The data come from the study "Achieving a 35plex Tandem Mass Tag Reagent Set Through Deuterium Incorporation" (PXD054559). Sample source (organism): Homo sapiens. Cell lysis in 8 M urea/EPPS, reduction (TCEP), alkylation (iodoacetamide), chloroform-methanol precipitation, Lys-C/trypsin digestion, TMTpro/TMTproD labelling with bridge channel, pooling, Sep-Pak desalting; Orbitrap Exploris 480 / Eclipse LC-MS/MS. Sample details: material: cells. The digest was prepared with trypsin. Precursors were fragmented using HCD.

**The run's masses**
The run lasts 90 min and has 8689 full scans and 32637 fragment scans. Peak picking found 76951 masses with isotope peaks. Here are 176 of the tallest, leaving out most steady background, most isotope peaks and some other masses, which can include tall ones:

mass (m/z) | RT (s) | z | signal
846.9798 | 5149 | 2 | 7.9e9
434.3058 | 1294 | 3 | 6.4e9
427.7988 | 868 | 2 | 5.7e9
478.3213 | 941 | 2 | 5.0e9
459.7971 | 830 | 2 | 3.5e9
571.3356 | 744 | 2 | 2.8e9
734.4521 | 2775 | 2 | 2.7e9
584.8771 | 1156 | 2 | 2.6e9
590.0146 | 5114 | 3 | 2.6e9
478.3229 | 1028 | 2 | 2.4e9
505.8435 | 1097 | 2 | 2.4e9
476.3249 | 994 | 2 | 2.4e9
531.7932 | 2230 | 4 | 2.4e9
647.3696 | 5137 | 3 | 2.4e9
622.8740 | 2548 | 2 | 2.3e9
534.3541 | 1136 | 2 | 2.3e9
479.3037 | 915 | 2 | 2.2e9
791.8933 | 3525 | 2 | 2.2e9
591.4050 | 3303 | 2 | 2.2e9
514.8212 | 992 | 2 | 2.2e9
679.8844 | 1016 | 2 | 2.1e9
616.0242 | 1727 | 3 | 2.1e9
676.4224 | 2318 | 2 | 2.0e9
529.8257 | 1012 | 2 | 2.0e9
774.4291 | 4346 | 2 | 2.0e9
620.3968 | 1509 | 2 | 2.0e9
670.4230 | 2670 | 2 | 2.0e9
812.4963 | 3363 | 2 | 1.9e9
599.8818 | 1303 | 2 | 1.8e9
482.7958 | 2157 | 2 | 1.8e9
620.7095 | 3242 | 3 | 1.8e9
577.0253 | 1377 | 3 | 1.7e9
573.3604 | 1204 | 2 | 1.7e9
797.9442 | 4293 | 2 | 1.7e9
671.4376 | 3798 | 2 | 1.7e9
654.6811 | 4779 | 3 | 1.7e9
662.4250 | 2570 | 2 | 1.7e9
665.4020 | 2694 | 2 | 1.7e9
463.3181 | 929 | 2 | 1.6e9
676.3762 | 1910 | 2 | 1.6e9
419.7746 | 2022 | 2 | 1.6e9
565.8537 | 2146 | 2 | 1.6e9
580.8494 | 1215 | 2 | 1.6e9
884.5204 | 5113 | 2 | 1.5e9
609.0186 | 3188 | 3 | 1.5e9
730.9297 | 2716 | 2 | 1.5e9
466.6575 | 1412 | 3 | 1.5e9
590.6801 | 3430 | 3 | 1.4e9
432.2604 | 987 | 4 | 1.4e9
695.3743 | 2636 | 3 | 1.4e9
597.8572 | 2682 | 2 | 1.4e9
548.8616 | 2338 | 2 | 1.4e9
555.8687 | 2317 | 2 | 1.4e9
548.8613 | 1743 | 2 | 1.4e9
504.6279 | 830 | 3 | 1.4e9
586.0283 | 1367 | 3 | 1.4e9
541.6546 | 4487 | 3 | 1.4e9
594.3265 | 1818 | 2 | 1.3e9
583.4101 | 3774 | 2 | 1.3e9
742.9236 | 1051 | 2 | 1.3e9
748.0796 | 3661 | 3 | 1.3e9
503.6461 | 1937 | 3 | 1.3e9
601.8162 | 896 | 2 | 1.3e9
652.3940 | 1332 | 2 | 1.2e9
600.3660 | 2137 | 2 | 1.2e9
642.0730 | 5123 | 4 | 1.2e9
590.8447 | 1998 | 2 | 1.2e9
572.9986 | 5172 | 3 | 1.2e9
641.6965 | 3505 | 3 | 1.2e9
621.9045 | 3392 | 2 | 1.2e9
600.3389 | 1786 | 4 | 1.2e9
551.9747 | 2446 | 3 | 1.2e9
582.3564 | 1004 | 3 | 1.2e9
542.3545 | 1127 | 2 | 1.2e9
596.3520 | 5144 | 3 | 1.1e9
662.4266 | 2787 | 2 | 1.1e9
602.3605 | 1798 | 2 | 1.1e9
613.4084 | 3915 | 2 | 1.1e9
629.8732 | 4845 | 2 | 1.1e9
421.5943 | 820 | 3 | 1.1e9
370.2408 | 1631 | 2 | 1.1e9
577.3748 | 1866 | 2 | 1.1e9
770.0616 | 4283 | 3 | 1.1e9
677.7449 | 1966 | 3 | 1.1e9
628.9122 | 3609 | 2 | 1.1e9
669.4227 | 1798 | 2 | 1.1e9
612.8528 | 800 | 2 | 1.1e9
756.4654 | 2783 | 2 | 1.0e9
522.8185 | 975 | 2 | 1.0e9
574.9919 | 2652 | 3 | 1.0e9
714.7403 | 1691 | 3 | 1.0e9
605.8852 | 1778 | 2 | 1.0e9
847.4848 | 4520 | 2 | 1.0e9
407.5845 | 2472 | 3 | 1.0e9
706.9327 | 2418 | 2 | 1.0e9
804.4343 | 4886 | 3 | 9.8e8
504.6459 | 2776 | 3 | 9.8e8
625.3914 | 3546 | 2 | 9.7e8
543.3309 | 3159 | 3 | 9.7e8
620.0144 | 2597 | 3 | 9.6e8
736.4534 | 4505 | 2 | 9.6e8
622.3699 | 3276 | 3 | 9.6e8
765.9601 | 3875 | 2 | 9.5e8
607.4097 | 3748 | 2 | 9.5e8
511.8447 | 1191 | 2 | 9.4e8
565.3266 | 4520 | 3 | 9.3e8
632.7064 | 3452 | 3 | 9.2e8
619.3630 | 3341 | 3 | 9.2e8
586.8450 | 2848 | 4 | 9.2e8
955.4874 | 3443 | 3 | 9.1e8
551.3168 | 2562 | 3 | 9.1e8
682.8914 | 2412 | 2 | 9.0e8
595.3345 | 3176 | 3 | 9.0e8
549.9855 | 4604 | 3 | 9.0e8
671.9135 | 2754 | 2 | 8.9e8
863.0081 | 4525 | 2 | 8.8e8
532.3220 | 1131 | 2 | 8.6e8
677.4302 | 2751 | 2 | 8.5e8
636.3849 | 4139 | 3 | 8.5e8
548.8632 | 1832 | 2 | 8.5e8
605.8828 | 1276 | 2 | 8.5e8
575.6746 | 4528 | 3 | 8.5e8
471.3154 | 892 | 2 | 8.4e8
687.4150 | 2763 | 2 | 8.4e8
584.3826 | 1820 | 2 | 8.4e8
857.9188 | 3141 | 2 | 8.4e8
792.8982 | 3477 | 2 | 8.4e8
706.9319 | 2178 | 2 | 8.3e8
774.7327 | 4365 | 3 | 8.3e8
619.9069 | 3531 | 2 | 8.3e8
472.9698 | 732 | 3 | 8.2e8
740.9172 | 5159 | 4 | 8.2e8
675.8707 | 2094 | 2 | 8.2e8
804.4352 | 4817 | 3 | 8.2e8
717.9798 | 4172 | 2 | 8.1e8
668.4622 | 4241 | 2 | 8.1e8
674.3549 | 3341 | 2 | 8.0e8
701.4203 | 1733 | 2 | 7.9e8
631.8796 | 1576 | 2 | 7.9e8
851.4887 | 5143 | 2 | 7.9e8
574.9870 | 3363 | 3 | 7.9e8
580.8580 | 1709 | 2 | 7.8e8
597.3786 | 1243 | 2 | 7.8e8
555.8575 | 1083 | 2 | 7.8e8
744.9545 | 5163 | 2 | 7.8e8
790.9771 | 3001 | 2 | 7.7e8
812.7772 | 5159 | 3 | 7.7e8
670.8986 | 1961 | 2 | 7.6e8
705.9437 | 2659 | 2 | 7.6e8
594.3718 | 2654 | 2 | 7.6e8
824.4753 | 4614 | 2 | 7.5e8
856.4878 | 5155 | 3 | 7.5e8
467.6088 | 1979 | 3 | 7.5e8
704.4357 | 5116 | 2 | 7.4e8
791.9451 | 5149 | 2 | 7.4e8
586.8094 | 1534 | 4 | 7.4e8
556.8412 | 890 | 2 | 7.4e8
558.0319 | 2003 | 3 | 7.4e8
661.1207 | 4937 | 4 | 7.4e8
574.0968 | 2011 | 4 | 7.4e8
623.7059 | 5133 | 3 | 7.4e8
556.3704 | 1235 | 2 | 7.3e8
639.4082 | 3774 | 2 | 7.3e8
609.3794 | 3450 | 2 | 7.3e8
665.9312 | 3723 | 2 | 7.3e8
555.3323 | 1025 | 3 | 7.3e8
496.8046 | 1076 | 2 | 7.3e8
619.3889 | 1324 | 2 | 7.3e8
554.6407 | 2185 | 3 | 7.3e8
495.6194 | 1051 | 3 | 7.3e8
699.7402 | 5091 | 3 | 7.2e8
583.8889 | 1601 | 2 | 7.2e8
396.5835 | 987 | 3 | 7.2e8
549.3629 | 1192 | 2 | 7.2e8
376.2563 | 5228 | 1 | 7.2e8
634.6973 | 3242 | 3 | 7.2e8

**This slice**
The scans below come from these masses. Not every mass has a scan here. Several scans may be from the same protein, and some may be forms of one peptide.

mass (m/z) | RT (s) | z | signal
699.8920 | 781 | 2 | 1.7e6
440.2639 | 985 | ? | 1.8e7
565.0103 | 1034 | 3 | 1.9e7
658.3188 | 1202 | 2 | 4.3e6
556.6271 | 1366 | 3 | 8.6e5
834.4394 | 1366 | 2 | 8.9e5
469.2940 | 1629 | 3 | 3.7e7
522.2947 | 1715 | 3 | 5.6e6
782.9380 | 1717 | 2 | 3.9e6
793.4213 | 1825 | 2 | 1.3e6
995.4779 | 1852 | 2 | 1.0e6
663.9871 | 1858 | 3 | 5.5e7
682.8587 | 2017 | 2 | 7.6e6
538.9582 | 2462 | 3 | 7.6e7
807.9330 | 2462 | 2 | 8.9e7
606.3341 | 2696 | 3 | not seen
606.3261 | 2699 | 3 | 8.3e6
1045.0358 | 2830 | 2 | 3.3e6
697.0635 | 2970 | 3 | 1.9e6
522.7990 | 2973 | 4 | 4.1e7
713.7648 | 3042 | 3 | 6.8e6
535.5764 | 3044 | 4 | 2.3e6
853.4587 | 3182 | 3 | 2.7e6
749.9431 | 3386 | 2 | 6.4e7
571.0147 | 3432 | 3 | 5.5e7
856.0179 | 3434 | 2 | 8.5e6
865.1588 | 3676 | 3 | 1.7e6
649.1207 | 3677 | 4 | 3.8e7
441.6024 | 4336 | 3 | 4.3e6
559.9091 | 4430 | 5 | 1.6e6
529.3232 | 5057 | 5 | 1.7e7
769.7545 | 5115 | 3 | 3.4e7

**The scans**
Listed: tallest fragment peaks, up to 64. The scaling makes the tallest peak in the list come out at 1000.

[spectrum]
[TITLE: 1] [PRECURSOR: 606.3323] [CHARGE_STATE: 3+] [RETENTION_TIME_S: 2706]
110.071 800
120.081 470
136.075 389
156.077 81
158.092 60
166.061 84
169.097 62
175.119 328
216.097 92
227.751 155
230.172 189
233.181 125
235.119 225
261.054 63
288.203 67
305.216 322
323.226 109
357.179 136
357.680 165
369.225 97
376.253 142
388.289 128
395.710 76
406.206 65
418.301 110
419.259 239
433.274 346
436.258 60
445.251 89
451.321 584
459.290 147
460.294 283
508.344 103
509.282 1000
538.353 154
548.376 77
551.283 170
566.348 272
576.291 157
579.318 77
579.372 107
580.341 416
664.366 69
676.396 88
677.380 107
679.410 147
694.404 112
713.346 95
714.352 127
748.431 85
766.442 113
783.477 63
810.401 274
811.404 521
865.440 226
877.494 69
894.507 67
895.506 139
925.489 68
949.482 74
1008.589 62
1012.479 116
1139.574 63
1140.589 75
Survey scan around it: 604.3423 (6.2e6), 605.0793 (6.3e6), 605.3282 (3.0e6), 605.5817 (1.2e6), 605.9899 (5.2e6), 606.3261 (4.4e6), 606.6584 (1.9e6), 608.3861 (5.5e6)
Top candidate: [+304.2071]-QFVSQLPHMQAAR
Confidence in the match: very strong, 99%
Fragment assignments: 110.07 [imm. H] | 120.08 [imm. F] | 158.09 [y1-17] | 175.12 [y1] | 305.22 [cleaved tag] | 357.18 [y6^2+] | 433.27 [b1] | 445.25 [y4] | 576.29 [y5] | 580.34 [b2] | 679.41 [b3] | 713.35 [y6] | 748.43 [b4-18] | 766.44 [b4] | 810.40 [y7] | 894.51 [b5]

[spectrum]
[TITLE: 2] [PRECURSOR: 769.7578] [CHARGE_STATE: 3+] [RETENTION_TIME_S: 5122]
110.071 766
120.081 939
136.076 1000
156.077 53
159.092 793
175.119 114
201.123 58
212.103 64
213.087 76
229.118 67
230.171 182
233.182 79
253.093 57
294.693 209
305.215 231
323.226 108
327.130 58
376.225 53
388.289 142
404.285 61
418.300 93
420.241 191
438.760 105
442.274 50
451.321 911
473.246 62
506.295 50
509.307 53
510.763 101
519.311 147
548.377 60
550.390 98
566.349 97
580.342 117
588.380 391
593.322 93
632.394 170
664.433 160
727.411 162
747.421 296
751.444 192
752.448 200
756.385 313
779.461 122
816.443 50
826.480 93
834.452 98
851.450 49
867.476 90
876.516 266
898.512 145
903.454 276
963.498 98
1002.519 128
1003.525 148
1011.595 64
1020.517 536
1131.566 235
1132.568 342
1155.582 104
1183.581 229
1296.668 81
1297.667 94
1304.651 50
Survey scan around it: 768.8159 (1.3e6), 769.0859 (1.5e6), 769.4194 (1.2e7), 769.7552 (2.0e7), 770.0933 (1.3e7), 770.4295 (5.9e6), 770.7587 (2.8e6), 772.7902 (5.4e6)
Top candidate: [+304.2071]-DVLDSEGYLLFYHK[+304.2071]
Confidence in the match: very strong, 99%
Fragment assignments: 110.07 [imm. H] | 120.08 [imm. F] | 136.08 [imm. Y] | 201.12 [internal-LD-28] | 229.12 [internal-LD] | 294.69 [y2^2+] | 305.22 [cleaved tag] | 376.23 [y3^2+] | 420.24 [b1] | 451.32 [y1] | 519.31 [b2] | 588.38 [y2] | 632.39 [b3] | 747.42 [b4] | 751.44 [y3] | 816.44 [b5-18] | 834.45 [b5] | 898.51 [y4] | 963.50 [b6] | 1011.60 [y5] | 1020.52 [b7] | 1155.58 [a8] | 1183.58 [b8] | 1296.67 [b9] | 1297.67 [b9 M+1]

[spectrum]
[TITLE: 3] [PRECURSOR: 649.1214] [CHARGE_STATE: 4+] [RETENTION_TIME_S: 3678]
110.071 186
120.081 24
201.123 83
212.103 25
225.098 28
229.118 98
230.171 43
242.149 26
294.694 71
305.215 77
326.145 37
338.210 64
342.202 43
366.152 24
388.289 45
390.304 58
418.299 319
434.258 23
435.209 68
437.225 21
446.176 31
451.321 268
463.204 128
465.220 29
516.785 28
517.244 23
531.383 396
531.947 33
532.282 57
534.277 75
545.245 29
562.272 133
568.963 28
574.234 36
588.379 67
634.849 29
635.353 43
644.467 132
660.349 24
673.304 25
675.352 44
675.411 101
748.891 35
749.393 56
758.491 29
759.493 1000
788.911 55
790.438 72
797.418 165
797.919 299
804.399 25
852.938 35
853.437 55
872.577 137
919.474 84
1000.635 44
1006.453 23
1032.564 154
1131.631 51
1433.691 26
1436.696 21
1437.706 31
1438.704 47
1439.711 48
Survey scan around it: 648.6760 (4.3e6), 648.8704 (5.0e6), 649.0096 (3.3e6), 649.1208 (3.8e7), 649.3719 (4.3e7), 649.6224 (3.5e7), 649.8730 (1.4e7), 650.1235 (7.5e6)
Top candidate: [+304.2071]-IILDIQPGGNHVIEDSHK[+304.2071]
Confidence in the match: very strong, 99%
Fragment assignments: 110.07 [imm. H] | 201.12 [internal-LD-28] | 212.10 [internal-PGG] | 225.10 [internal-SH] | 229.12 [internal-LD] | 242.15 [internal-IQ] | 294.69 [y2^2+] | 305.22 [cleaved tag] | 326.15 [internal-PGGN] | 338.21 [y3^2+] | 342.20 [internal-ILD] | 366.15 [internal-GGNH] | 390.30 [a1] | 418.30 [b1] | 451.32 [y1] | 463.20 [internal-PGGNH] | 516.79 [y6^2+] | 531.38 [b2] | 531.95 [y12^3+] | 532.28 [y12^3+ M+1] | 562.27 [internal-PGGNHV] | 588.38 [y2] | 634.85 [y8^2+] | 635.35 [y8^2+ M+1] | 644.47 [b3] | 675.41 [y3] | 748.89 [y11^2+] | 749.39 [y11^2+ M+1] | 759.49 [b4] | 788.91 [y12-17^2+] | 790.44 [y4] | 797.42 [y12^2+] | 797.92 [y12^2+ M+1] | 852.94 [y13-17^2+] | 853.44 [y13-17^2+ M+1] | 872.58 [b5] | 919.47 [y5] | 1000.64 [b6] | 1032.56 [y6] | 1131.63 [y7]

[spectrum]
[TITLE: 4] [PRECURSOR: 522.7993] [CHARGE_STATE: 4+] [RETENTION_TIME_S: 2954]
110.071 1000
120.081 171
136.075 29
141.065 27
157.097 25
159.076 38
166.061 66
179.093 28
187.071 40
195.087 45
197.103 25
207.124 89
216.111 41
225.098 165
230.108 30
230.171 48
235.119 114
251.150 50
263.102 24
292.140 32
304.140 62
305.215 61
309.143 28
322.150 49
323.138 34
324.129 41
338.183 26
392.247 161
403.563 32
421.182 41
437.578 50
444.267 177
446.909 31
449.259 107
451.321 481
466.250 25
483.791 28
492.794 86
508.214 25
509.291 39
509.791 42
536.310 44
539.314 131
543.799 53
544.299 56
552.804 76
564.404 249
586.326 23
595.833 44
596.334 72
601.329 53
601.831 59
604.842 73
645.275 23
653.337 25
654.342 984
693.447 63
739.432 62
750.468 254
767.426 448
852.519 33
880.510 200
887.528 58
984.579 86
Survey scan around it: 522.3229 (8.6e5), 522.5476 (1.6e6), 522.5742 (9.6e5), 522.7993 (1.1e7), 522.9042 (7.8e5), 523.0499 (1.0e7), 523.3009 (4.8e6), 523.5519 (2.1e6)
Top candidate: [+304.2071]-SFDLIHSPHGELK[+304.2071]
Confidence in the match: very strong, 99%
Fragment assignments: 110.07 [imm. H] | 120.08 [imm. F] | 159.08 [internal-GE-28] | 187.07 [internal-GE] | 195.09 [internal-HG] | 197.10 [internal-HS-28] | 207.12 [internal-PH-28] | 225.10 [internal-HS] | 235.12 [internal-PH] | 251.15 [internal-IH] | 263.10 [internal-FD] | 292.14 [internal-PHG] | 304.14 [internal-HSP-18] | 305.22 [cleaved tag] | 322.15 [internal-HSP] | 324.13 [internal-HGE] | 338.18 [internal-IHS] | 392.25 [b1] | 403.56 [y8^3+] | 421.18 [internal-PHGE] | 444.27 [y5^2+] | 446.91 [b9^3+] | 451.32 [y1] | 483.79 [y6-18^2+] | 492.79 [y6^2+] | 509.29 [b6^2+] | 509.79 [b6^2+ M+1] | 536.31 [y7^2+] | 539.31 [b2] | 543.80 [b7-18^2+] | 544.30 [b7-18^2+ M+1] | 552.80 [b7^2+] | 564.40 [y2] | 595.83 [y8-18^2+] | 601.33 [b8^2+] | 601.83 [b8^2+ M+1] | 604.84 [y8^2+] | 654.34 [b3] | 693.45 [y3] | 739.43 [a4] | 750.47 [y4] | 767.43 [b4] | 852.52 [a5] | 880.51 [b5] | 887.53 [y5] | 984.58 [y6]

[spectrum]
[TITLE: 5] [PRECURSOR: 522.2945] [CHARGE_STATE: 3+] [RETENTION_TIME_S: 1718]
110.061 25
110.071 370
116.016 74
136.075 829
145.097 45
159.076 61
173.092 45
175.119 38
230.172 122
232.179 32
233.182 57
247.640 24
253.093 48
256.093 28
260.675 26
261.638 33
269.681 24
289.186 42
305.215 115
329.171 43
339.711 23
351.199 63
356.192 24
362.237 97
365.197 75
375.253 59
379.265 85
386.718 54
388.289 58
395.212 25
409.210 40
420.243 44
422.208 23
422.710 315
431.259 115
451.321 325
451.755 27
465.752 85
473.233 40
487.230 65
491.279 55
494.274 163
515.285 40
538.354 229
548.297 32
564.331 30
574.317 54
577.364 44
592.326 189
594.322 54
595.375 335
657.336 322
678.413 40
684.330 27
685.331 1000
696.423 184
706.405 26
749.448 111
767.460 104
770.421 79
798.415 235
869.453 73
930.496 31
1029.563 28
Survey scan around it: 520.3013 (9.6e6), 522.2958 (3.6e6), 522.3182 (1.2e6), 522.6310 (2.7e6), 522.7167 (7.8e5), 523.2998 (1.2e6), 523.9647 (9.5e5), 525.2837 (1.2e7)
Top candidate: [+304.2071]-GC[+57.0215]YLATGSK[+304.2071]
Confidence in the match: very strong, 99%
Fragment assignments: 136.08 [imm. Y] | 145.10 [internal-AT-28] | 159.08 [internal-TG] | 173.09 [internal-AT] | 260.68 [y2-18^2+] | 269.68 [y2^2+] | 289.19 [y3-18^2+] | 305.22 [cleaved tag] | 339.71 [y4-18^2+] | 362.24 [b1] | 451.32 [y1] | 494.27 [a2] | 538.35 [y2] | 577.36 [y3-18] | 595.38 [y3] | 657.34 [a3] | 678.41 [y4-18] | 685.33 [b3] | 696.42 [y4] | 749.45 [y5-18] | 767.46 [y5] | 770.42 [a4] | 798.42 [b4] | 869.45 [b5]

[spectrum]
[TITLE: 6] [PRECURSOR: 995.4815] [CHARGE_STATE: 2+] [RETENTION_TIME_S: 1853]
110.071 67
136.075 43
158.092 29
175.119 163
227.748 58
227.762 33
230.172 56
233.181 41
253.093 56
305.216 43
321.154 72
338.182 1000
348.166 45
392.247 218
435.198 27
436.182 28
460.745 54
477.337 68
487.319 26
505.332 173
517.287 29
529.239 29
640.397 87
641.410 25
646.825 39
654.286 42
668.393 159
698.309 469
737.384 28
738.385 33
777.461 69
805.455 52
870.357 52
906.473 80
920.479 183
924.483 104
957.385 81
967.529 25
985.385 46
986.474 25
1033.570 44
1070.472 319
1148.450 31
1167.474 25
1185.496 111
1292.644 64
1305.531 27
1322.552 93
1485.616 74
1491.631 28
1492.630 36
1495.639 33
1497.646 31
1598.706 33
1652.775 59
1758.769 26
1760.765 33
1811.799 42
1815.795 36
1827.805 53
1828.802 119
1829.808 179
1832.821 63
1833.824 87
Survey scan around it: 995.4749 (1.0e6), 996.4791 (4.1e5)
Top candidate: [+304.2071]-SLYHDISGDTSGDYR
Confidence in the match: very strong, 99%
Fragment assignments: 110.07 [imm. H] | 136.08 [imm. Y] | 158.09 [y1-17] | 175.12 [y1] | 253.09 [internal-HD] | 305.22 [cleaved tag] | 321.15 [y2-17] | 338.18 [y2] | 392.25 [b1] | 435.20 [y3-18] | 436.18 [y3-17] | 477.34 [a2] | 487.32 [b2-18] | 505.33 [b2] | 529.24 [internal-LYHD] | 640.40 [a3] | 646.83 [b9^2+] | 668.39 [b3] | 698.31 [y6] | 777.46 [a4] | 805.46 [b4] | 870.36 [y8] | 920.48 [b5] | 957.39 [y9] | 986.47 [p-18^2+] | 1033.57 [b6] | 1070.47 [y10] | 1185.50 [y11] | 1292.64 [b9] | 1305.53 [y12-17] | 1322.55 [y12] | 1485.62 [y13] | 1598.71 [y14] | 1652.78 [b13]

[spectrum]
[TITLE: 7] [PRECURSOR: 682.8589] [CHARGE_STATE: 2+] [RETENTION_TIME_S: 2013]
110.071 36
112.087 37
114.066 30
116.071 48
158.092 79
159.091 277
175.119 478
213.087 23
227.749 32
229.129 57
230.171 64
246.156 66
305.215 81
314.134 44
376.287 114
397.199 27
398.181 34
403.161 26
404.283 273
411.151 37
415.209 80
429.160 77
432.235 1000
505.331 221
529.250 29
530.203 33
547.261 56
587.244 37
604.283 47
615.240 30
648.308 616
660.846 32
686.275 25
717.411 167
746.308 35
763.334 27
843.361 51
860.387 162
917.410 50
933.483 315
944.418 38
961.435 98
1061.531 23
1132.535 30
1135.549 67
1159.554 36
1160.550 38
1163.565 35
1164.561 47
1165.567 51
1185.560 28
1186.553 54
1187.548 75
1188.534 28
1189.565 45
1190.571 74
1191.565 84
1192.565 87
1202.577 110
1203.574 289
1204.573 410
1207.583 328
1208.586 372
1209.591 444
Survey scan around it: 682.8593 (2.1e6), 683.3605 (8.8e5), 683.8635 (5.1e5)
Top candidate: [+304.2071]-VTPDTDWAR
Confidence in the match: very strong, 99%
Fragment assignments: 112.09 [imm. R-17] | 158.09 [y1-17] | 159.09 [imm. W] | 175.12 [y1] | 213.09 [internal-PD] | 229.13 [y2-17] | 246.16 [y2] | 305.22 [cleaved tag] | 314.13 [internal-TPD] | 376.29 [a1] | 403.16 [internal-TDW] | 404.28 [b1] | 415.21 [y3-17] | 429.16 [internal-PDTD] | 432.24 [y3] | 505.33 [b2] | 529.25 [y4-18] | 547.26 [y4] | 615.24 [internal-PDTDW] | 648.31 [y5] | 686.28 [internal-PDTDWA] | 717.41 [b4] | 746.31 [y6-17] | 763.33 [y6] | 843.36 [y7-17] | 860.39 [y7] | 933.48 [b6] | 961.44 [y8]

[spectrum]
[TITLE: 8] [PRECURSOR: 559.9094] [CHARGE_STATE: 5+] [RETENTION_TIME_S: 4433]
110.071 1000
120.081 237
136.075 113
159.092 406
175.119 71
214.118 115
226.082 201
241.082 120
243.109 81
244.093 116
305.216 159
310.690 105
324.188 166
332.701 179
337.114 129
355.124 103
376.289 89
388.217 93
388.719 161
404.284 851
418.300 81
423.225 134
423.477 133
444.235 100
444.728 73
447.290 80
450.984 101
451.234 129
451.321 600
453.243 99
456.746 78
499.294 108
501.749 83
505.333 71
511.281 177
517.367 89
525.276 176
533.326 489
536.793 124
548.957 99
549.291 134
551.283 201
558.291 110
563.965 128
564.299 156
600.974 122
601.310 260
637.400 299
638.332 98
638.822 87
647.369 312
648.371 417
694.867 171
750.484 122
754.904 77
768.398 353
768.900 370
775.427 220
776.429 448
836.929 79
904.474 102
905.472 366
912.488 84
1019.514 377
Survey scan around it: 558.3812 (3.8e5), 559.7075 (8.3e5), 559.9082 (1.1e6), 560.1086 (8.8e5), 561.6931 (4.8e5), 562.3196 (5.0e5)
Top candidate: [+304.2071]-GHLENGHPELFHQLMLWK[+304.2071] picked at isotope +1
Confidence in the match: very strong, 99%
Fragment assignments: 110.07 [imm. H] | 120.08 [imm. F] | 159.09 [imm. W] | 305.22 [cleaved tag] | 310.69 [y2-17^2+] | 451.32 [y1] | 456.75 [b6^2+] | 499.29 [b2] | 525.28 [b7^2+] | 558.29 [b12^3+] | 600.97 [b13^3+] | 601.31 [b13^3+ M+1] | 637.40 [y2] | 638.33 [b9^2+] | 694.87 [b10^2+] | 750.48 [y3] | 768.40 [b11^2+] | 768.90 [b11^2+ M+1] | 836.93 [b12^2+] | 912.49 [b6]

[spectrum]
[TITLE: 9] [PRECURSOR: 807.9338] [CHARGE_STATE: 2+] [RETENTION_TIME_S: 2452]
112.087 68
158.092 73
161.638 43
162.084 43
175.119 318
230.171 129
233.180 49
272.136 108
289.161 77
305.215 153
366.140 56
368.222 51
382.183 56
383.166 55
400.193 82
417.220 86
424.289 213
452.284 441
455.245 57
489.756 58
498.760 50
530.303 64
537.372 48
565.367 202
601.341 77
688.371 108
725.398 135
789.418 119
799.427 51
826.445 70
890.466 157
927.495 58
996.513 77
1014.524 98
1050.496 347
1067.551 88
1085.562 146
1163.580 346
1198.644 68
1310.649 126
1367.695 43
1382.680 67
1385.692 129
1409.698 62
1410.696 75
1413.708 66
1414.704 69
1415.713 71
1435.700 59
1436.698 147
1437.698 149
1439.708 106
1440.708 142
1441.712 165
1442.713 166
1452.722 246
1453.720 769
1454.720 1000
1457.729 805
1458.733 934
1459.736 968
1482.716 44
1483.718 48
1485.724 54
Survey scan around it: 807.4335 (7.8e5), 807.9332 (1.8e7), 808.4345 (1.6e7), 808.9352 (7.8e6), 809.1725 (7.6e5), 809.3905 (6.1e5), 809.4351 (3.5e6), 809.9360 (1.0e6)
Top candidate: [+304.2071]-FIC[+57.0215]TTSAIQNR
Confidence in the match: very strong, 99%
Fragment assignments: 112.09 [imm. R-17] | 158.09 [y1-17] | 175.12 [y1] | 272.14 [y2-17] | 289.16 [y2] | 305.22 [cleaved tag] | 400.19 [y3-17] | 417.22 [y3] | 424.29 [a1] | 452.28 [b1] | 530.30 [y4] | 537.37 [a2] | 565.37 [b2] | 601.34 [y5] | 688.37 [y6] | 725.40 [b3] | 789.42 [y7] | 826.45 [b4] | 890.47 [y8] | 927.50 [b5] | 996.51 [b6-18] | 1014.52 [b6] | 1050.50 [y9] | 1067.55 [b7-18] | 1085.56 [b7] | 1163.58 [y10] | 1198.64 [b8]

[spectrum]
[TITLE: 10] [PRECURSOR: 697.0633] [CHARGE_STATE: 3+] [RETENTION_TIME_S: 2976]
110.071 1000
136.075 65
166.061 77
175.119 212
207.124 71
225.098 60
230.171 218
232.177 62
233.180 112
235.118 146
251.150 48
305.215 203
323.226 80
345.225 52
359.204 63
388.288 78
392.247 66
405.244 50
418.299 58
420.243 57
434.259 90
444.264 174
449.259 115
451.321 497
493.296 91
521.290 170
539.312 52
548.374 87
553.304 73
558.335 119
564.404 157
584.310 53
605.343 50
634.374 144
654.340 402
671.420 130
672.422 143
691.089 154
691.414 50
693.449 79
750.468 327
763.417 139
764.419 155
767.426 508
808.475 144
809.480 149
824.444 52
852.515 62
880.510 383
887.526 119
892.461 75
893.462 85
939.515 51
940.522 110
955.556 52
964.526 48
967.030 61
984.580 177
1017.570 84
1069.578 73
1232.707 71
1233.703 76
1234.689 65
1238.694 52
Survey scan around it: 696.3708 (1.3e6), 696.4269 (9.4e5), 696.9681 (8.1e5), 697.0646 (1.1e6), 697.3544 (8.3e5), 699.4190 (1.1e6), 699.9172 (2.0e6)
Top candidate: [+304.2071]-SFDLIHSPHGELK[+304.2071] picked at isotope +1
Confidence in the match: very strong, 99%
Fragment assignments: 110.07 [imm. H] | 207.12 [internal-PH-28] | 225.10 [internal-HS] | 235.12 [internal-PH] | 251.15 [internal-IH] | 305.22 [cleaved tag] | 392.25 [b1] | 444.26 [y5^2+] | 451.32 [y1] | 539.31 [b2] | 564.40 [y2] | 654.34 [b3] | 693.45 [y3] | 750.47 [y4] | 767.43 [b4] | 852.52 [a5] | 880.51 [b5] | 887.53 [y5] | 984.58 [y6] | 1017.57 [b6]

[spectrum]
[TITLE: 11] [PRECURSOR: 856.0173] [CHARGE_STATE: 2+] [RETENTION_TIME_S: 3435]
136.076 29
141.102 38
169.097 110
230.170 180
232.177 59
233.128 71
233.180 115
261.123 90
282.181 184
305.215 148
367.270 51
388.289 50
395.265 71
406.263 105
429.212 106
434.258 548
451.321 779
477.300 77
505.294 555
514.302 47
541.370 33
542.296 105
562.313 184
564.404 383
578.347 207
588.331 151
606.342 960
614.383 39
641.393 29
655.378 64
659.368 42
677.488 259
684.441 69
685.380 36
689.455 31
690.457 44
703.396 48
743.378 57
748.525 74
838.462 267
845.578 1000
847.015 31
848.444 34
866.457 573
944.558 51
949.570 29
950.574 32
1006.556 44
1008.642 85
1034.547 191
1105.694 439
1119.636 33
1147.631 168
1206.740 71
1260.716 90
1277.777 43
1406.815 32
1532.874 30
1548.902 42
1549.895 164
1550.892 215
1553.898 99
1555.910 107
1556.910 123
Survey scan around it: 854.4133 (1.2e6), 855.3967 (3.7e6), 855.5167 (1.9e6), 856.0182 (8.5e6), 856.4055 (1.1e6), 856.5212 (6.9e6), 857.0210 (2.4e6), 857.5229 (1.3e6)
Top candidate: [+304.2071]-EATPYPALIK[+304.2071]
Confidence in the match: very strong, 99%
Fragment assignments: 136.08 [imm. Y] | 141.10 [internal-PA-28] | 169.10 [internal-PA] | 233.13 [internal-PY-28] | 261.12 [internal-PY] | 282.18 [internal-PAL] | 305.22 [cleaved tag] | 395.27 [internal-PALI] | 406.26 [a1] | 429.21 [internal-PYPA] | 434.26 [b1] | 451.32 [y1] | 477.30 [a2] | 505.29 [b2] | 542.30 [internal-PYPAL] | 564.40 [y2] | 578.35 [a3] | 588.33 [b3-18] | 606.34 [b3] | 655.38 [internal-PYPALI] | 677.49 [y3] | 685.38 [b4-18] | 703.40 [b4] | 748.53 [y4] | 838.46 [a5] | 845.58 [y5] | 847.02 [p-18^2+] | 848.44 [b5-18] | 866.46 [b5] | 1006.56 [a7] | 1008.64 [y6] | 1034.55 [b7] | 1105.69 [y7] | 1119.64 [a8] | 1147.63 [b8] | 1206.74 [y8] | 1260.72 [b9] | 1277.78 [y9]

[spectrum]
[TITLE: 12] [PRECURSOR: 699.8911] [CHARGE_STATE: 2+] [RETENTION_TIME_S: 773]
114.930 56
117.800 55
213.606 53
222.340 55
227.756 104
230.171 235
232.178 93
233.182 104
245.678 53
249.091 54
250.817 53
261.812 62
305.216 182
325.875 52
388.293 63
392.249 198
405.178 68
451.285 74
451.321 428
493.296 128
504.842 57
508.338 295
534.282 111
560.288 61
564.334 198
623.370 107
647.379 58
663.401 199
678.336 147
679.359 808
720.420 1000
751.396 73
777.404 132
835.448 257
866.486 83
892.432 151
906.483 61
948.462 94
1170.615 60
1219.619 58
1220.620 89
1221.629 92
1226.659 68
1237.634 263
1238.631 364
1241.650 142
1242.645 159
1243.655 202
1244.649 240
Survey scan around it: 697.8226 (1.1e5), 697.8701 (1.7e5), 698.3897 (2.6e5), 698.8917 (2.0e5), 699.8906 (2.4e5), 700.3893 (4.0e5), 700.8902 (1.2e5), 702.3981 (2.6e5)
Top candidate: [+304.2071]-STAN[+0.9840]GPDK[+304.2071]
Confidence in the match: very strong, 99%
Fragment assignments: 305.22 [cleaved tag] | 392.25 [b1] | 451.32 [y1] | 493.30 [b2] | 564.33 [b3] | 663.40 [y3] | 679.36 [b4] | 720.42 [y4] | 835.45 [y5] | 906.48 [y6] | 948.46 [b7]

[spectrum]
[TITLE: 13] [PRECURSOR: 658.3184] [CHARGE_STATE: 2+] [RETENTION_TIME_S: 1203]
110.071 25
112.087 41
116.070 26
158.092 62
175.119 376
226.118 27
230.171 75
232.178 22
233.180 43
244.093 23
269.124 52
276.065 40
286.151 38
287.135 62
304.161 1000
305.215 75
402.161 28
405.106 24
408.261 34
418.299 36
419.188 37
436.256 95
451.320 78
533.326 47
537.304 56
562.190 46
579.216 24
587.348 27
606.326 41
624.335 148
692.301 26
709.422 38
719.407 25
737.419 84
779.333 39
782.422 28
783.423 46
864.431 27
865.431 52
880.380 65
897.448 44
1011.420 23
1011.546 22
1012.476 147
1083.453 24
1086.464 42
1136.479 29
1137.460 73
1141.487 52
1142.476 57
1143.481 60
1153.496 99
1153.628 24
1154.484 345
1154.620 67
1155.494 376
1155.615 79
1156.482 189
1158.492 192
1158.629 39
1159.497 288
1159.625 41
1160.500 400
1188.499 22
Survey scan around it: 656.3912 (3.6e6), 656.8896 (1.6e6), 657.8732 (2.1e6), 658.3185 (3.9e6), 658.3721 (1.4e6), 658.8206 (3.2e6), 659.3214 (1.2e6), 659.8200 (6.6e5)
Top candidate: [+304.2071]-MTSIC[+57.0215]DER
Confidence in the match: very strong, 99%
Fragment assignments: 112.09 [imm. R-17] | 158.09 [y1-17] | 175.12 [y1] | 276.07 [internal-C[+57.0215]D] | 286.15 [y2-18] | 287.14 [y2-17] | 304.16 [y2] | 305.22 [cleaved tag] | 402.16 [y3-17] | 405.11 [internal-C[+57.0215]DE] | 408.26 [a1] | 419.19 [y3] | 436.26 [b1] | 537.30 [b2] | 562.19 [y4-17] | 579.22 [y4] | 606.33 [b3-18] | 624.34 [b3] | 692.30 [y5] | 709.42 [a4] | 719.41 [b4-18] | 737.42 [b4] | 779.33 [y6] | 880.38 [y7] | 897.45 [b5] | 1012.48 [b6]

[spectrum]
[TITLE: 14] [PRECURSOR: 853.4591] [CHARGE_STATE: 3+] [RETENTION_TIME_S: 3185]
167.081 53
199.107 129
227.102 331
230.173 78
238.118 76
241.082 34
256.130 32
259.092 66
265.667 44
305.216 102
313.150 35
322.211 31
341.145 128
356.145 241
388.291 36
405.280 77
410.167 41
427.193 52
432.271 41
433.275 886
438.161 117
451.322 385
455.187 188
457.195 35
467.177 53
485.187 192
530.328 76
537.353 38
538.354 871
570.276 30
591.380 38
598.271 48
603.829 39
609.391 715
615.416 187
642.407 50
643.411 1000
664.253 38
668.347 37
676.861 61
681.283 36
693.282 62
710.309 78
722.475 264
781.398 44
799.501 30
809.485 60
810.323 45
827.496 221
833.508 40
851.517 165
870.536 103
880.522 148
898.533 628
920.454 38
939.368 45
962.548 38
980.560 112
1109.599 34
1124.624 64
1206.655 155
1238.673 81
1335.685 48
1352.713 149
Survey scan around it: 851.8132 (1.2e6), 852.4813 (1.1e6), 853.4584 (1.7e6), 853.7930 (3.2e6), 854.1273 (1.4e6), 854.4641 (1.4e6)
Top candidate: [+304.2071]-QPLPSAPENNPEEELASK[+304.2071]
Confidence in the match: very strong, 99%
Fragment assignments: 199.11 [internal-PE-28] | 227.10 [internal-PE] | 238.12 [internal-PSA-18] | 241.08 [internal-EE-18] | 256.13 [internal-PSA] | 259.09 [internal-EE] | 305.22 [cleaved tag] | 341.15 [internal-PEN] | 356.15 [internal-PEE] | 405.28 [a1] | 433.28 [b1] | 451.32 [y1] | 455.19 [internal-PENN] | 485.19 [internal-PEEE] | 530.33 [b2] | 538.35 [y2] | 591.38 [y3-18] | 598.27 [internal-PEEEL] | 603.83 [y8^2+] | 609.39 [y3] | 615.42 [a3] | 643.41 [b3] | 681.28 [internal-PENNPE] | 722.48 [y4] | 799.50 [a5] | 809.49 [b5-18] | 827.50 [b5] | 833.51 [y5-18] | 851.52 [y5] | 870.54 [a6] | 880.52 [b6-18] | 898.53 [b6] | 962.55 [y6-18] | 980.56 [y6] | 1109.60 [y7] | 1124.62 [b8] | 1206.66 [y8] | 1238.67 [b9] | 1335.69 [b10-17] | 1352.71 [b10]

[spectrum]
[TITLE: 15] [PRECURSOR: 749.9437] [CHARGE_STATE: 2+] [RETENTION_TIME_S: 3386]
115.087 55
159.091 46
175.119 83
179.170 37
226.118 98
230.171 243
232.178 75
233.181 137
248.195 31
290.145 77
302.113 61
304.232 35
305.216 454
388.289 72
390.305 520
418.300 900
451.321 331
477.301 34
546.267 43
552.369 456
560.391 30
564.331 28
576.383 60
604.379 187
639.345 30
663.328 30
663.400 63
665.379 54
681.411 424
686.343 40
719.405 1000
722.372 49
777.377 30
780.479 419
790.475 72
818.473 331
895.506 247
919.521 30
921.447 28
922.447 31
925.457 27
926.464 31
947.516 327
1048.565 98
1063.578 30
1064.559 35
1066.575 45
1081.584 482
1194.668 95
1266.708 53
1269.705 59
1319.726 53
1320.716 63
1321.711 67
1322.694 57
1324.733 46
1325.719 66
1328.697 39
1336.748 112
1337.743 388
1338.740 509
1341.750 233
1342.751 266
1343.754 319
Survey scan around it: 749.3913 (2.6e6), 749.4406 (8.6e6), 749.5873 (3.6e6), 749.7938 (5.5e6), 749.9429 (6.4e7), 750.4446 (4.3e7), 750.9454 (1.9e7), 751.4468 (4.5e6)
Top candidate: [+304.2071]-IWDVETK[+304.2071]
Confidence in the match: very strong, 99%
Fragment assignments: 159.09 [imm. W] | 302.11 [internal-WD] | 305.22 [cleaved tag] | 390.31 [a1] | 418.30 [b1] | 451.32 [y1] | 552.37 [y2] | 576.38 [a2] | 604.38 [b2] | 663.40 [y3-18] | 681.41 [y3] | 719.41 [b3] | 780.48 [y4] | 790.48 [a4] | 818.47 [b4] | 895.51 [y5] | 919.52 [a5] | 947.52 [b5] | 1048.57 [b6] | 1063.58 [y6-18] | 1064.56 [y6-17] | 1081.58 [y6]

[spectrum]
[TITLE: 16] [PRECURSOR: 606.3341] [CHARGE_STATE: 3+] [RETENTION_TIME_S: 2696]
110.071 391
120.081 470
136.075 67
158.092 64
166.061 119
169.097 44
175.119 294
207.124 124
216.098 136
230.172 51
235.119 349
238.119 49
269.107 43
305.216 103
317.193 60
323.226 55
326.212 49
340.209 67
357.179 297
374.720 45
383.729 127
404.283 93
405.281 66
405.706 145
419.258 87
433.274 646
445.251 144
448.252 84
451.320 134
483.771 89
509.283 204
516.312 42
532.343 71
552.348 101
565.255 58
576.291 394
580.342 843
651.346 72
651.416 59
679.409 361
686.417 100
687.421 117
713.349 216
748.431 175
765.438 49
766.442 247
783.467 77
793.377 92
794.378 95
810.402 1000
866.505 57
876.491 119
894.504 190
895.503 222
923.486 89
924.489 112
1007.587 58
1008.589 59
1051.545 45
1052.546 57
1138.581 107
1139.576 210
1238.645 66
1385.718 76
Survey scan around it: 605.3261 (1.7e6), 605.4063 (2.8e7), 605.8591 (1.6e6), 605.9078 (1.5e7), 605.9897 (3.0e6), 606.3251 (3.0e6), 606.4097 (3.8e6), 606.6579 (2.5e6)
The same precursor as scan 1 and at about the same time. Shared peaks include scan 1's b4, b5, y1, y4, y5, y6, y6^2+ and y7.
Top candidate: [+304.2071]-QFVSQLPHMQAAR
Confidence in the match: very strong, 99%
Fragment assignments: 110.07 [imm. H] | 120.08 [imm. F] | 158.09 [y1-17] | 175.12 [y1] | 207.12 [internal-PH-28] | 216.10 [internal-SQ] | 235.12 [internal-PH] | 269.11 [internal-HM] | 305.22 [cleaved tag] | 317.19 [y3] | 357.18 [y6^2+] | 405.28 [a1] | 405.71 [y7^2+] | 433.27 [b1] | 445.25 [y4] | 552.35 [a2] | 565.26 [internal-PHMQA] | 576.29 [y5] | 580.34 [b2] | 651.42 [a3] | 679.41 [b3] | 713.35 [y6] | 748.43 [b4-18] | 766.44 [b4] | 793.38 [y7-17] | 810.40 [y7] | 866.51 [a5] | 876.49 [b5-18] | 894.50 [b5] | 923.49 [y8] | 1007.59 [b6] | 1008.59 [b6 M+1] | 1051.55 [y9] | 1052.55 [y9 M+1] | 1138.58 [y10]

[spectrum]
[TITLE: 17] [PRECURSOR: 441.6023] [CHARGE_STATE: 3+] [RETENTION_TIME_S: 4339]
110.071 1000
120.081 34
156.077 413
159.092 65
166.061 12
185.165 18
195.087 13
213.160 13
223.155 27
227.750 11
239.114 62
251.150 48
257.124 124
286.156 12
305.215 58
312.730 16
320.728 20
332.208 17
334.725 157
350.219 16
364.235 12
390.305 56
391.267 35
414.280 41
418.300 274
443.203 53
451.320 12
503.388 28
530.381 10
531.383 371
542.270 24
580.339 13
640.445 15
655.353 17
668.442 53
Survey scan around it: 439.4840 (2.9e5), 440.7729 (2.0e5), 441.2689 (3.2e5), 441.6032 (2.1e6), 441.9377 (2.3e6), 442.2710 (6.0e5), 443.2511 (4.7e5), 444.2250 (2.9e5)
Top candidate: [+304.2071]-LLHLVWTH
Confidence in the match: very strong, 99%
Fragment assignments: 110.07 [imm. H] | 156.08 [y1] | 159.09 [imm. W] | 185.17 [internal-LV-28] | 213.16 [internal-LV] | 223.16 [internal-LH-28] | 239.11 [y2-18] | 251.15 [internal-LH] | 257.12 [y2] | 286.16 [internal-VW] | 305.22 [cleaved tag] | 334.73 [b3^2+] | 350.22 [internal-HLV] | 364.24 [internal-LHL] | 390.31 [a1] | 391.27 [b4^2+] | 418.30 [b1] | 443.20 [y3] | 503.39 [a2] | 531.38 [b2] | 542.27 [y4] | 640.45 [a3] | 655.35 [y5] | 668.44 [b3]

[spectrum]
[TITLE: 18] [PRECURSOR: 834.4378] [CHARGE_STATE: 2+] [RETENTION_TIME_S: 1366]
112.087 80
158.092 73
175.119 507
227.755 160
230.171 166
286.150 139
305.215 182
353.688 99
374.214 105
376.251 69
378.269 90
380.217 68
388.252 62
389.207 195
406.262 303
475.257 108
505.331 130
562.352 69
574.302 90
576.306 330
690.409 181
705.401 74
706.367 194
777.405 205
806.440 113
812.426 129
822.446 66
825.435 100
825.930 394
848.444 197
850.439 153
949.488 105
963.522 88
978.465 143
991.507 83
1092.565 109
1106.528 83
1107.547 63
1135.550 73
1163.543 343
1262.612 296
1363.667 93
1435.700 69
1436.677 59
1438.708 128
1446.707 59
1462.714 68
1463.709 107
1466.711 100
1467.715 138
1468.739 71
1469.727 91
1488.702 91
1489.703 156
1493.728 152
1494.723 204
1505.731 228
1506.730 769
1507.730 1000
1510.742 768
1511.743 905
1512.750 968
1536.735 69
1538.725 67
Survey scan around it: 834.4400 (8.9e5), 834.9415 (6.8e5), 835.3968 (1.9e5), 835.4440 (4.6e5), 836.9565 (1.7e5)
Top candidate: [+304.2071]-TVGQC[+57.0215]LETTAQR
Confidence in the match: very strong, 99%
Fragment assignments: 112.09 [imm. R-17] | 158.09 [y1-17] | 175.12 [y1] | 286.15 [y2-17] | 305.22 [cleaved tag] | 374.21 [y3] | 378.27 [a1] | 406.26 [b1] | 475.26 [y4] | 505.33 [b2] | 562.35 [b3] | 576.31 [y5] | 690.41 [b4] | 822.45 [a5] | 825.44 [p-18^2+] | 825.93 [p-17^2+] | 850.44 [b5] | 963.52 [b6] | 978.47 [y8] | 1092.57 [b7] | 1106.53 [y9] | 1163.54 [y10] | 1262.61 [y11]

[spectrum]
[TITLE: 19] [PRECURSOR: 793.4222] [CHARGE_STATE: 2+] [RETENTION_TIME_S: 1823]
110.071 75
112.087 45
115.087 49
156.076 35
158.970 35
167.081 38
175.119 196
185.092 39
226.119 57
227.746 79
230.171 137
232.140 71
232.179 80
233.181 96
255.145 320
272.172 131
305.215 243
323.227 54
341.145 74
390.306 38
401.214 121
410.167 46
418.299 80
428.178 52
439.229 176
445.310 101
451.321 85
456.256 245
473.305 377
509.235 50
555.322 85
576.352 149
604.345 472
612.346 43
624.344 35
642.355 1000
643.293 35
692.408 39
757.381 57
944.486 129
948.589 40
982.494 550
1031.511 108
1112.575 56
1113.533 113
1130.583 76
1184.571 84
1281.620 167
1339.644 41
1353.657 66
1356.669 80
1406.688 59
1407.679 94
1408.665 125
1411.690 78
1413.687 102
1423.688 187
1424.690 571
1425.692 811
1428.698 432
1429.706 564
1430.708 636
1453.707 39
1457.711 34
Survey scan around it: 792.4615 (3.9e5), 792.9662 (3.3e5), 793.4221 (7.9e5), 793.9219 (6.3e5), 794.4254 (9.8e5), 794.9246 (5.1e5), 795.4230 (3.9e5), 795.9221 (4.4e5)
Top candidate: [+304.2071]-PAMPQDSVPSPR
Confidence in the match: very strong, 99%
Fragment assignments: 112.09 [imm. R-17] | 167.08 [internal-PS-18] | 175.12 [y1] | 185.09 [internal-PS] | 226.12 [internal-PQ] | 255.15 [y2-17] | 272.17 [y2] | 305.22 [cleaved tag] | 341.15 [internal-PQD] | 428.18 [internal-PQDS] | 439.23 [y4-17] | 445.31 [a2] | 456.26 [y4] | 473.31 [b2] | 555.32 [y5] | 576.35 [a3] | 604.35 [b3] | 624.34 [y6-18] | 642.36 [y6] | 757.38 [y7] | 944.49 [b6] | 982.49 [y9] | 1031.51 [b7] | 1112.58 [b8-18] | 1113.53 [y10] | 1130.58 [b8] | 1184.57 [y11]

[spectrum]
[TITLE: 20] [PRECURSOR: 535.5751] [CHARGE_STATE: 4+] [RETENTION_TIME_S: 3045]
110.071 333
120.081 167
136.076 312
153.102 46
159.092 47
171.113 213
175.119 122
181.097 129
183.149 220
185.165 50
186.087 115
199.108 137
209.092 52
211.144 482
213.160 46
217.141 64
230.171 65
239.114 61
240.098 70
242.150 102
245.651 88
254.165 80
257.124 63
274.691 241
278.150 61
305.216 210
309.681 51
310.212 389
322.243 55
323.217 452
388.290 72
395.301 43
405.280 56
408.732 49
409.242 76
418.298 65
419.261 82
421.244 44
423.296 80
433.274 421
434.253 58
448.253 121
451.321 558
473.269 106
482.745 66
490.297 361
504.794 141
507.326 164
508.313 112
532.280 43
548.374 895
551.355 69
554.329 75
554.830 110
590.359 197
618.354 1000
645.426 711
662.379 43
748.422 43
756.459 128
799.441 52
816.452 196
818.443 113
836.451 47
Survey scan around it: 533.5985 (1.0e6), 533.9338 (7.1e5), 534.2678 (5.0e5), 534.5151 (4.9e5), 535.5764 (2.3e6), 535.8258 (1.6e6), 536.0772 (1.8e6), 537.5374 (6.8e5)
Top candidate: [+304.2071]-QGQPTPLVIQQPPK[+304.2071]
Confidence in the match: very strong, 99%
Fragment assignments: 171.11 [internal-PT-28] | 181.10 [internal-PT-18] | 183.15 [internal-PL-28] | 185.17 [internal-LV-28] | 186.09 [internal-GQ] | 199.11 [internal-PT] | 211.14 [internal-PL] | 213.16 [internal-LV] | 242.15 [internal-IQ] | 257.12 [internal-QQ] | 274.69 [y2^2+] | 305.22 [cleaved tag] | 310.21 [internal-PLV] | 323.22 [y3^2+] | 405.28 [a1] | 423.30 [internal-PLVI] | 433.27 [b1] | 451.32 [y1] | 473.27 [b2-17] | 490.30 [b2] | 508.31 [internal-PTPLV] | 548.37 [y2] | 551.36 [internal-PLVIQ] | 590.36 [a3] | 618.35 [b3] | 645.43 [y3] | 756.46 [y4-17] | 816.45 [b5]

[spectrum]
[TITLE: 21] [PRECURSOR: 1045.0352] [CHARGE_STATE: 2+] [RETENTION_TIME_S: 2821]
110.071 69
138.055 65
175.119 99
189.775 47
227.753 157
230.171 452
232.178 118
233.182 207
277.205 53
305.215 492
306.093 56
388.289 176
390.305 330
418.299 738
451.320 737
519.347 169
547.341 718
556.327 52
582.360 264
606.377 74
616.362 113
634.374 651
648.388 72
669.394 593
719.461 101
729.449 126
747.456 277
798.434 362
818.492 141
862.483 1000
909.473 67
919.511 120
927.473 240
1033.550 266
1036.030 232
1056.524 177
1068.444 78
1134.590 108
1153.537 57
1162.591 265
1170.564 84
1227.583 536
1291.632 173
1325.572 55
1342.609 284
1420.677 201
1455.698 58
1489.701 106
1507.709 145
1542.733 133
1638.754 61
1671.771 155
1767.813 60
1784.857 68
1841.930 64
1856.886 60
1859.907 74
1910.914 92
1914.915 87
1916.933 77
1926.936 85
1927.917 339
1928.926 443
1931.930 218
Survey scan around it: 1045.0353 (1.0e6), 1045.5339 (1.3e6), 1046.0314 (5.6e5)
Top candidate: [+304.2071]-LESIDGNEEESMK[+304.2071]
Confidence in the match: very strong, 99%
Fragment assignments: 305.22 [cleaved tag] | 390.31 [a1] | 418.30 [b1] | 451.32 [y1] | 519.35 [a2] | 547.34 [b2] | 582.36 [y2] | 606.38 [a3] | 616.36 [b3-18] | 634.37 [b3] | 669.39 [y3] | 719.46 [a4] | 729.45 [b4-18] | 747.46 [b4] | 798.43 [y4] | 862.48 [b5] | 909.47 [y5-18] | 919.51 [b6] | 927.47 [y5] | 1033.55 [b7] | 1036.03 [p-18^2+] | 1056.52 [y6] | 1134.59 [a8] | 1153.54 [y7-17] | 1162.59 [b8] | 1170.56 [y7] | 1227.58 [y8] | 1291.63 [b9] | 1342.61 [y9] | 1420.68 [b10] | 1455.70 [y10] | 1489.70 [b11-18] | 1507.71 [b11] | 1542.73 [y11] | 1638.75 [b12] | 1671.77 [y12]

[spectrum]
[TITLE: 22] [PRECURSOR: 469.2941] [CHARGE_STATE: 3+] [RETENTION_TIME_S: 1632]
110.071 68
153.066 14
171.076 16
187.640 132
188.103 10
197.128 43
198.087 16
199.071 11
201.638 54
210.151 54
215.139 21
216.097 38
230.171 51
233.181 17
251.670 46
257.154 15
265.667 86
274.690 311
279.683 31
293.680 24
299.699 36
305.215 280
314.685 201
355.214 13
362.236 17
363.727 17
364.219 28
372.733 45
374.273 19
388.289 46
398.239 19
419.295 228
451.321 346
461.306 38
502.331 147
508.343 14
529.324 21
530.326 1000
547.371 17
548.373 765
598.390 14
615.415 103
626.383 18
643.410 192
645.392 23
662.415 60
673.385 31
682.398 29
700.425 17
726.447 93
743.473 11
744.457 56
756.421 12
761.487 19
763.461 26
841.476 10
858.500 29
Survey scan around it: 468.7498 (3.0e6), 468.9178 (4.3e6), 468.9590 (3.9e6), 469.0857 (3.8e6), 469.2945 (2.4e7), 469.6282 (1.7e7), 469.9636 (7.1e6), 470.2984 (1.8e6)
Top candidate: [+304.2071]-PQITNPK[+304.2071]
Confidence in the match: moderate, 80%
Alternatives: none of these [very weak, 20%]
Fragment assignments: 188.10 [internal-TN-28] | 197.13 [internal-IT-18] | 198.09 [internal-TN-18] | 215.14 [internal-IT] | 216.10 [internal-TN] | 274.69 [y2^2+] | 305.22 [cleaved tag] | 374.27 [a1] | 451.32 [y1] | 502.33 [a2] | 530.33 [b2] | 548.37 [y2] | 615.42 [a3] | 626.38 [b3-17] | 643.41 [b3] | 645.39 [y3-17] | 662.42 [y3] | 726.45 [b4-18] | 744.46 [b4] | 763.46 [y4] | 841.48 [b5-17] | 858.50 [b5]

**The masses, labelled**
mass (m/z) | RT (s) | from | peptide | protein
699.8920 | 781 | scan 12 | [+304.2071]-STAN[+0.9840]GPDK[+304.2071] | GEMIN5
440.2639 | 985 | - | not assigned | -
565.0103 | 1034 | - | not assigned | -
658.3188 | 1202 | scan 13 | [+304.2071]-MTSIC[+57.0215]DER | ACLY
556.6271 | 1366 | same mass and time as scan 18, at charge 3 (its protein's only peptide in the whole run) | [+304.2071]-TVGQC[+57.0215]LETTAQR | ACSF2 (rests on one peptide)
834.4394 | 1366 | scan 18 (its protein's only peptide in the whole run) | [+304.2071]-TVGQC[+57.0215]LETTAQR | ACSF2 (rests on one peptide)
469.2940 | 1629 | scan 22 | [+304.2071]-PQITNPK[+304.2071] (uncertain) | -
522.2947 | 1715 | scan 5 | [+304.2071]-GC[+57.0215]YLATGSK[+304.2071] | GEMIN5
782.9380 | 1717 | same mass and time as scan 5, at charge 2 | [+304.2071]-GC[+57.0215]YLATGSK[+304.2071] | GEMIN5
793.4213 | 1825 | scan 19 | [+304.2071]-PAMPQDSVPSPR | ACLY
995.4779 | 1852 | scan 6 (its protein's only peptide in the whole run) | [+304.2071]-SLYHDISGDTSGDYR | ANXA11 (rests on one peptide)
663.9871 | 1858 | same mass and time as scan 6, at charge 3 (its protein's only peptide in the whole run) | [+304.2071]-SLYHDISGDTSGDYR | ANXA11 (rests on one peptide)
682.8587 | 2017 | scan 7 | [+304.2071]-VTPDTDWAR | ACLY
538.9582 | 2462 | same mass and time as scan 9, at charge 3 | [+304.2071]-FIC[+57.0215]TTSAIQNR | ACLY
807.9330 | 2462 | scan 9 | [+304.2071]-FIC[+57.0215]TTSAIQNR | ACLY
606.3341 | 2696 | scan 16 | [+304.2071]-QFVSQLPHMQAAR | VPS33A
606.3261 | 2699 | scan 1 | [+304.2071]-QFVSQLPHMQAAR | VPS33A
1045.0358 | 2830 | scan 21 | [+304.2071]-LESIDGNEEESMK[+304.2071] | GEMIN5
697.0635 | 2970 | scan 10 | [+304.2071]-SFDLIHSPHGELK[+304.2071] picked at isotope +1 | WDR3
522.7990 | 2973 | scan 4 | [+304.2071]-SFDLIHSPHGELK[+304.2071] | WDR3
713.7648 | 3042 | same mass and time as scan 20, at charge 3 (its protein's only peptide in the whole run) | [+304.2071]-QGQPTPLVIQQPPK[+304.2071] | TAF4 (rests on one peptide)
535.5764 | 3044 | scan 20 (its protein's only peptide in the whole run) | [+304.2071]-QGQPTPLVIQQPPK[+304.2071] | TAF4 (rests on one peptide)
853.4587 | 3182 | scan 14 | [+304.2071]-QPLPSAPENNPEEELASK[+304.2071] | AURKA
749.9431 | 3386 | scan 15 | [+304.2071]-IWDVETK[+304.2071] | GEMIN5
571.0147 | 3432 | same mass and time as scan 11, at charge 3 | [+304.2071]-EATPYPALIK[+304.2071] | IDE
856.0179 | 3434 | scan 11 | [+304.2071]-EATPYPALIK[+304.2071] | IDE
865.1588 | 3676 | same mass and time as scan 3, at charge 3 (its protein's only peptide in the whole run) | [+304.2071]-IILDIQPGGNHVIEDSHK[+304.2071] | PREPL (rests on one peptide)
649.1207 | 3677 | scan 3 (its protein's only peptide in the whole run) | [+304.2071]-IILDIQPGGNHVIEDSHK[+304.2071] | PREPL (rests on one peptide)
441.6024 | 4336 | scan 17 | [+304.2071]-LLHLVWTH | USP22
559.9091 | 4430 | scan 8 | [+304.2071]-GHLENGHPELFHQLMLWK[+304.2071] picked at isotope +1 | GEMIN5
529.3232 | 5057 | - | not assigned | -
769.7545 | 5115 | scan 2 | [+304.2071]-DVLDSEGYLLFYHK[+304.2071] | USP22 (or a close relative)

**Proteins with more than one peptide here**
- Scans 2 and 17: 2 peptides of Ubiquitin carboxyl-terminal hydrolase 22 (USP22, Q9UPT9). These scans cover residues 244-251 and 506-519 of its 525 residues. 1 of the peptides could also come from a close relative.
- Scans 5, 8, 12, 15 and 21: 5 peptides of Gem-associated protein 5 (GEMIN5, Q8TEQ6). These scans cover residues 93-99, 239-247, 755-767, 912-929 and 1396-1403 of its 1508 residues.
- Scans 7, 9, 13 and 19: 4 peptides of ATP-citrate synthase (ACLY, P53396). These scans cover residues 18-28, 34-42, 472-483 and 841-848 of its 1101 residues.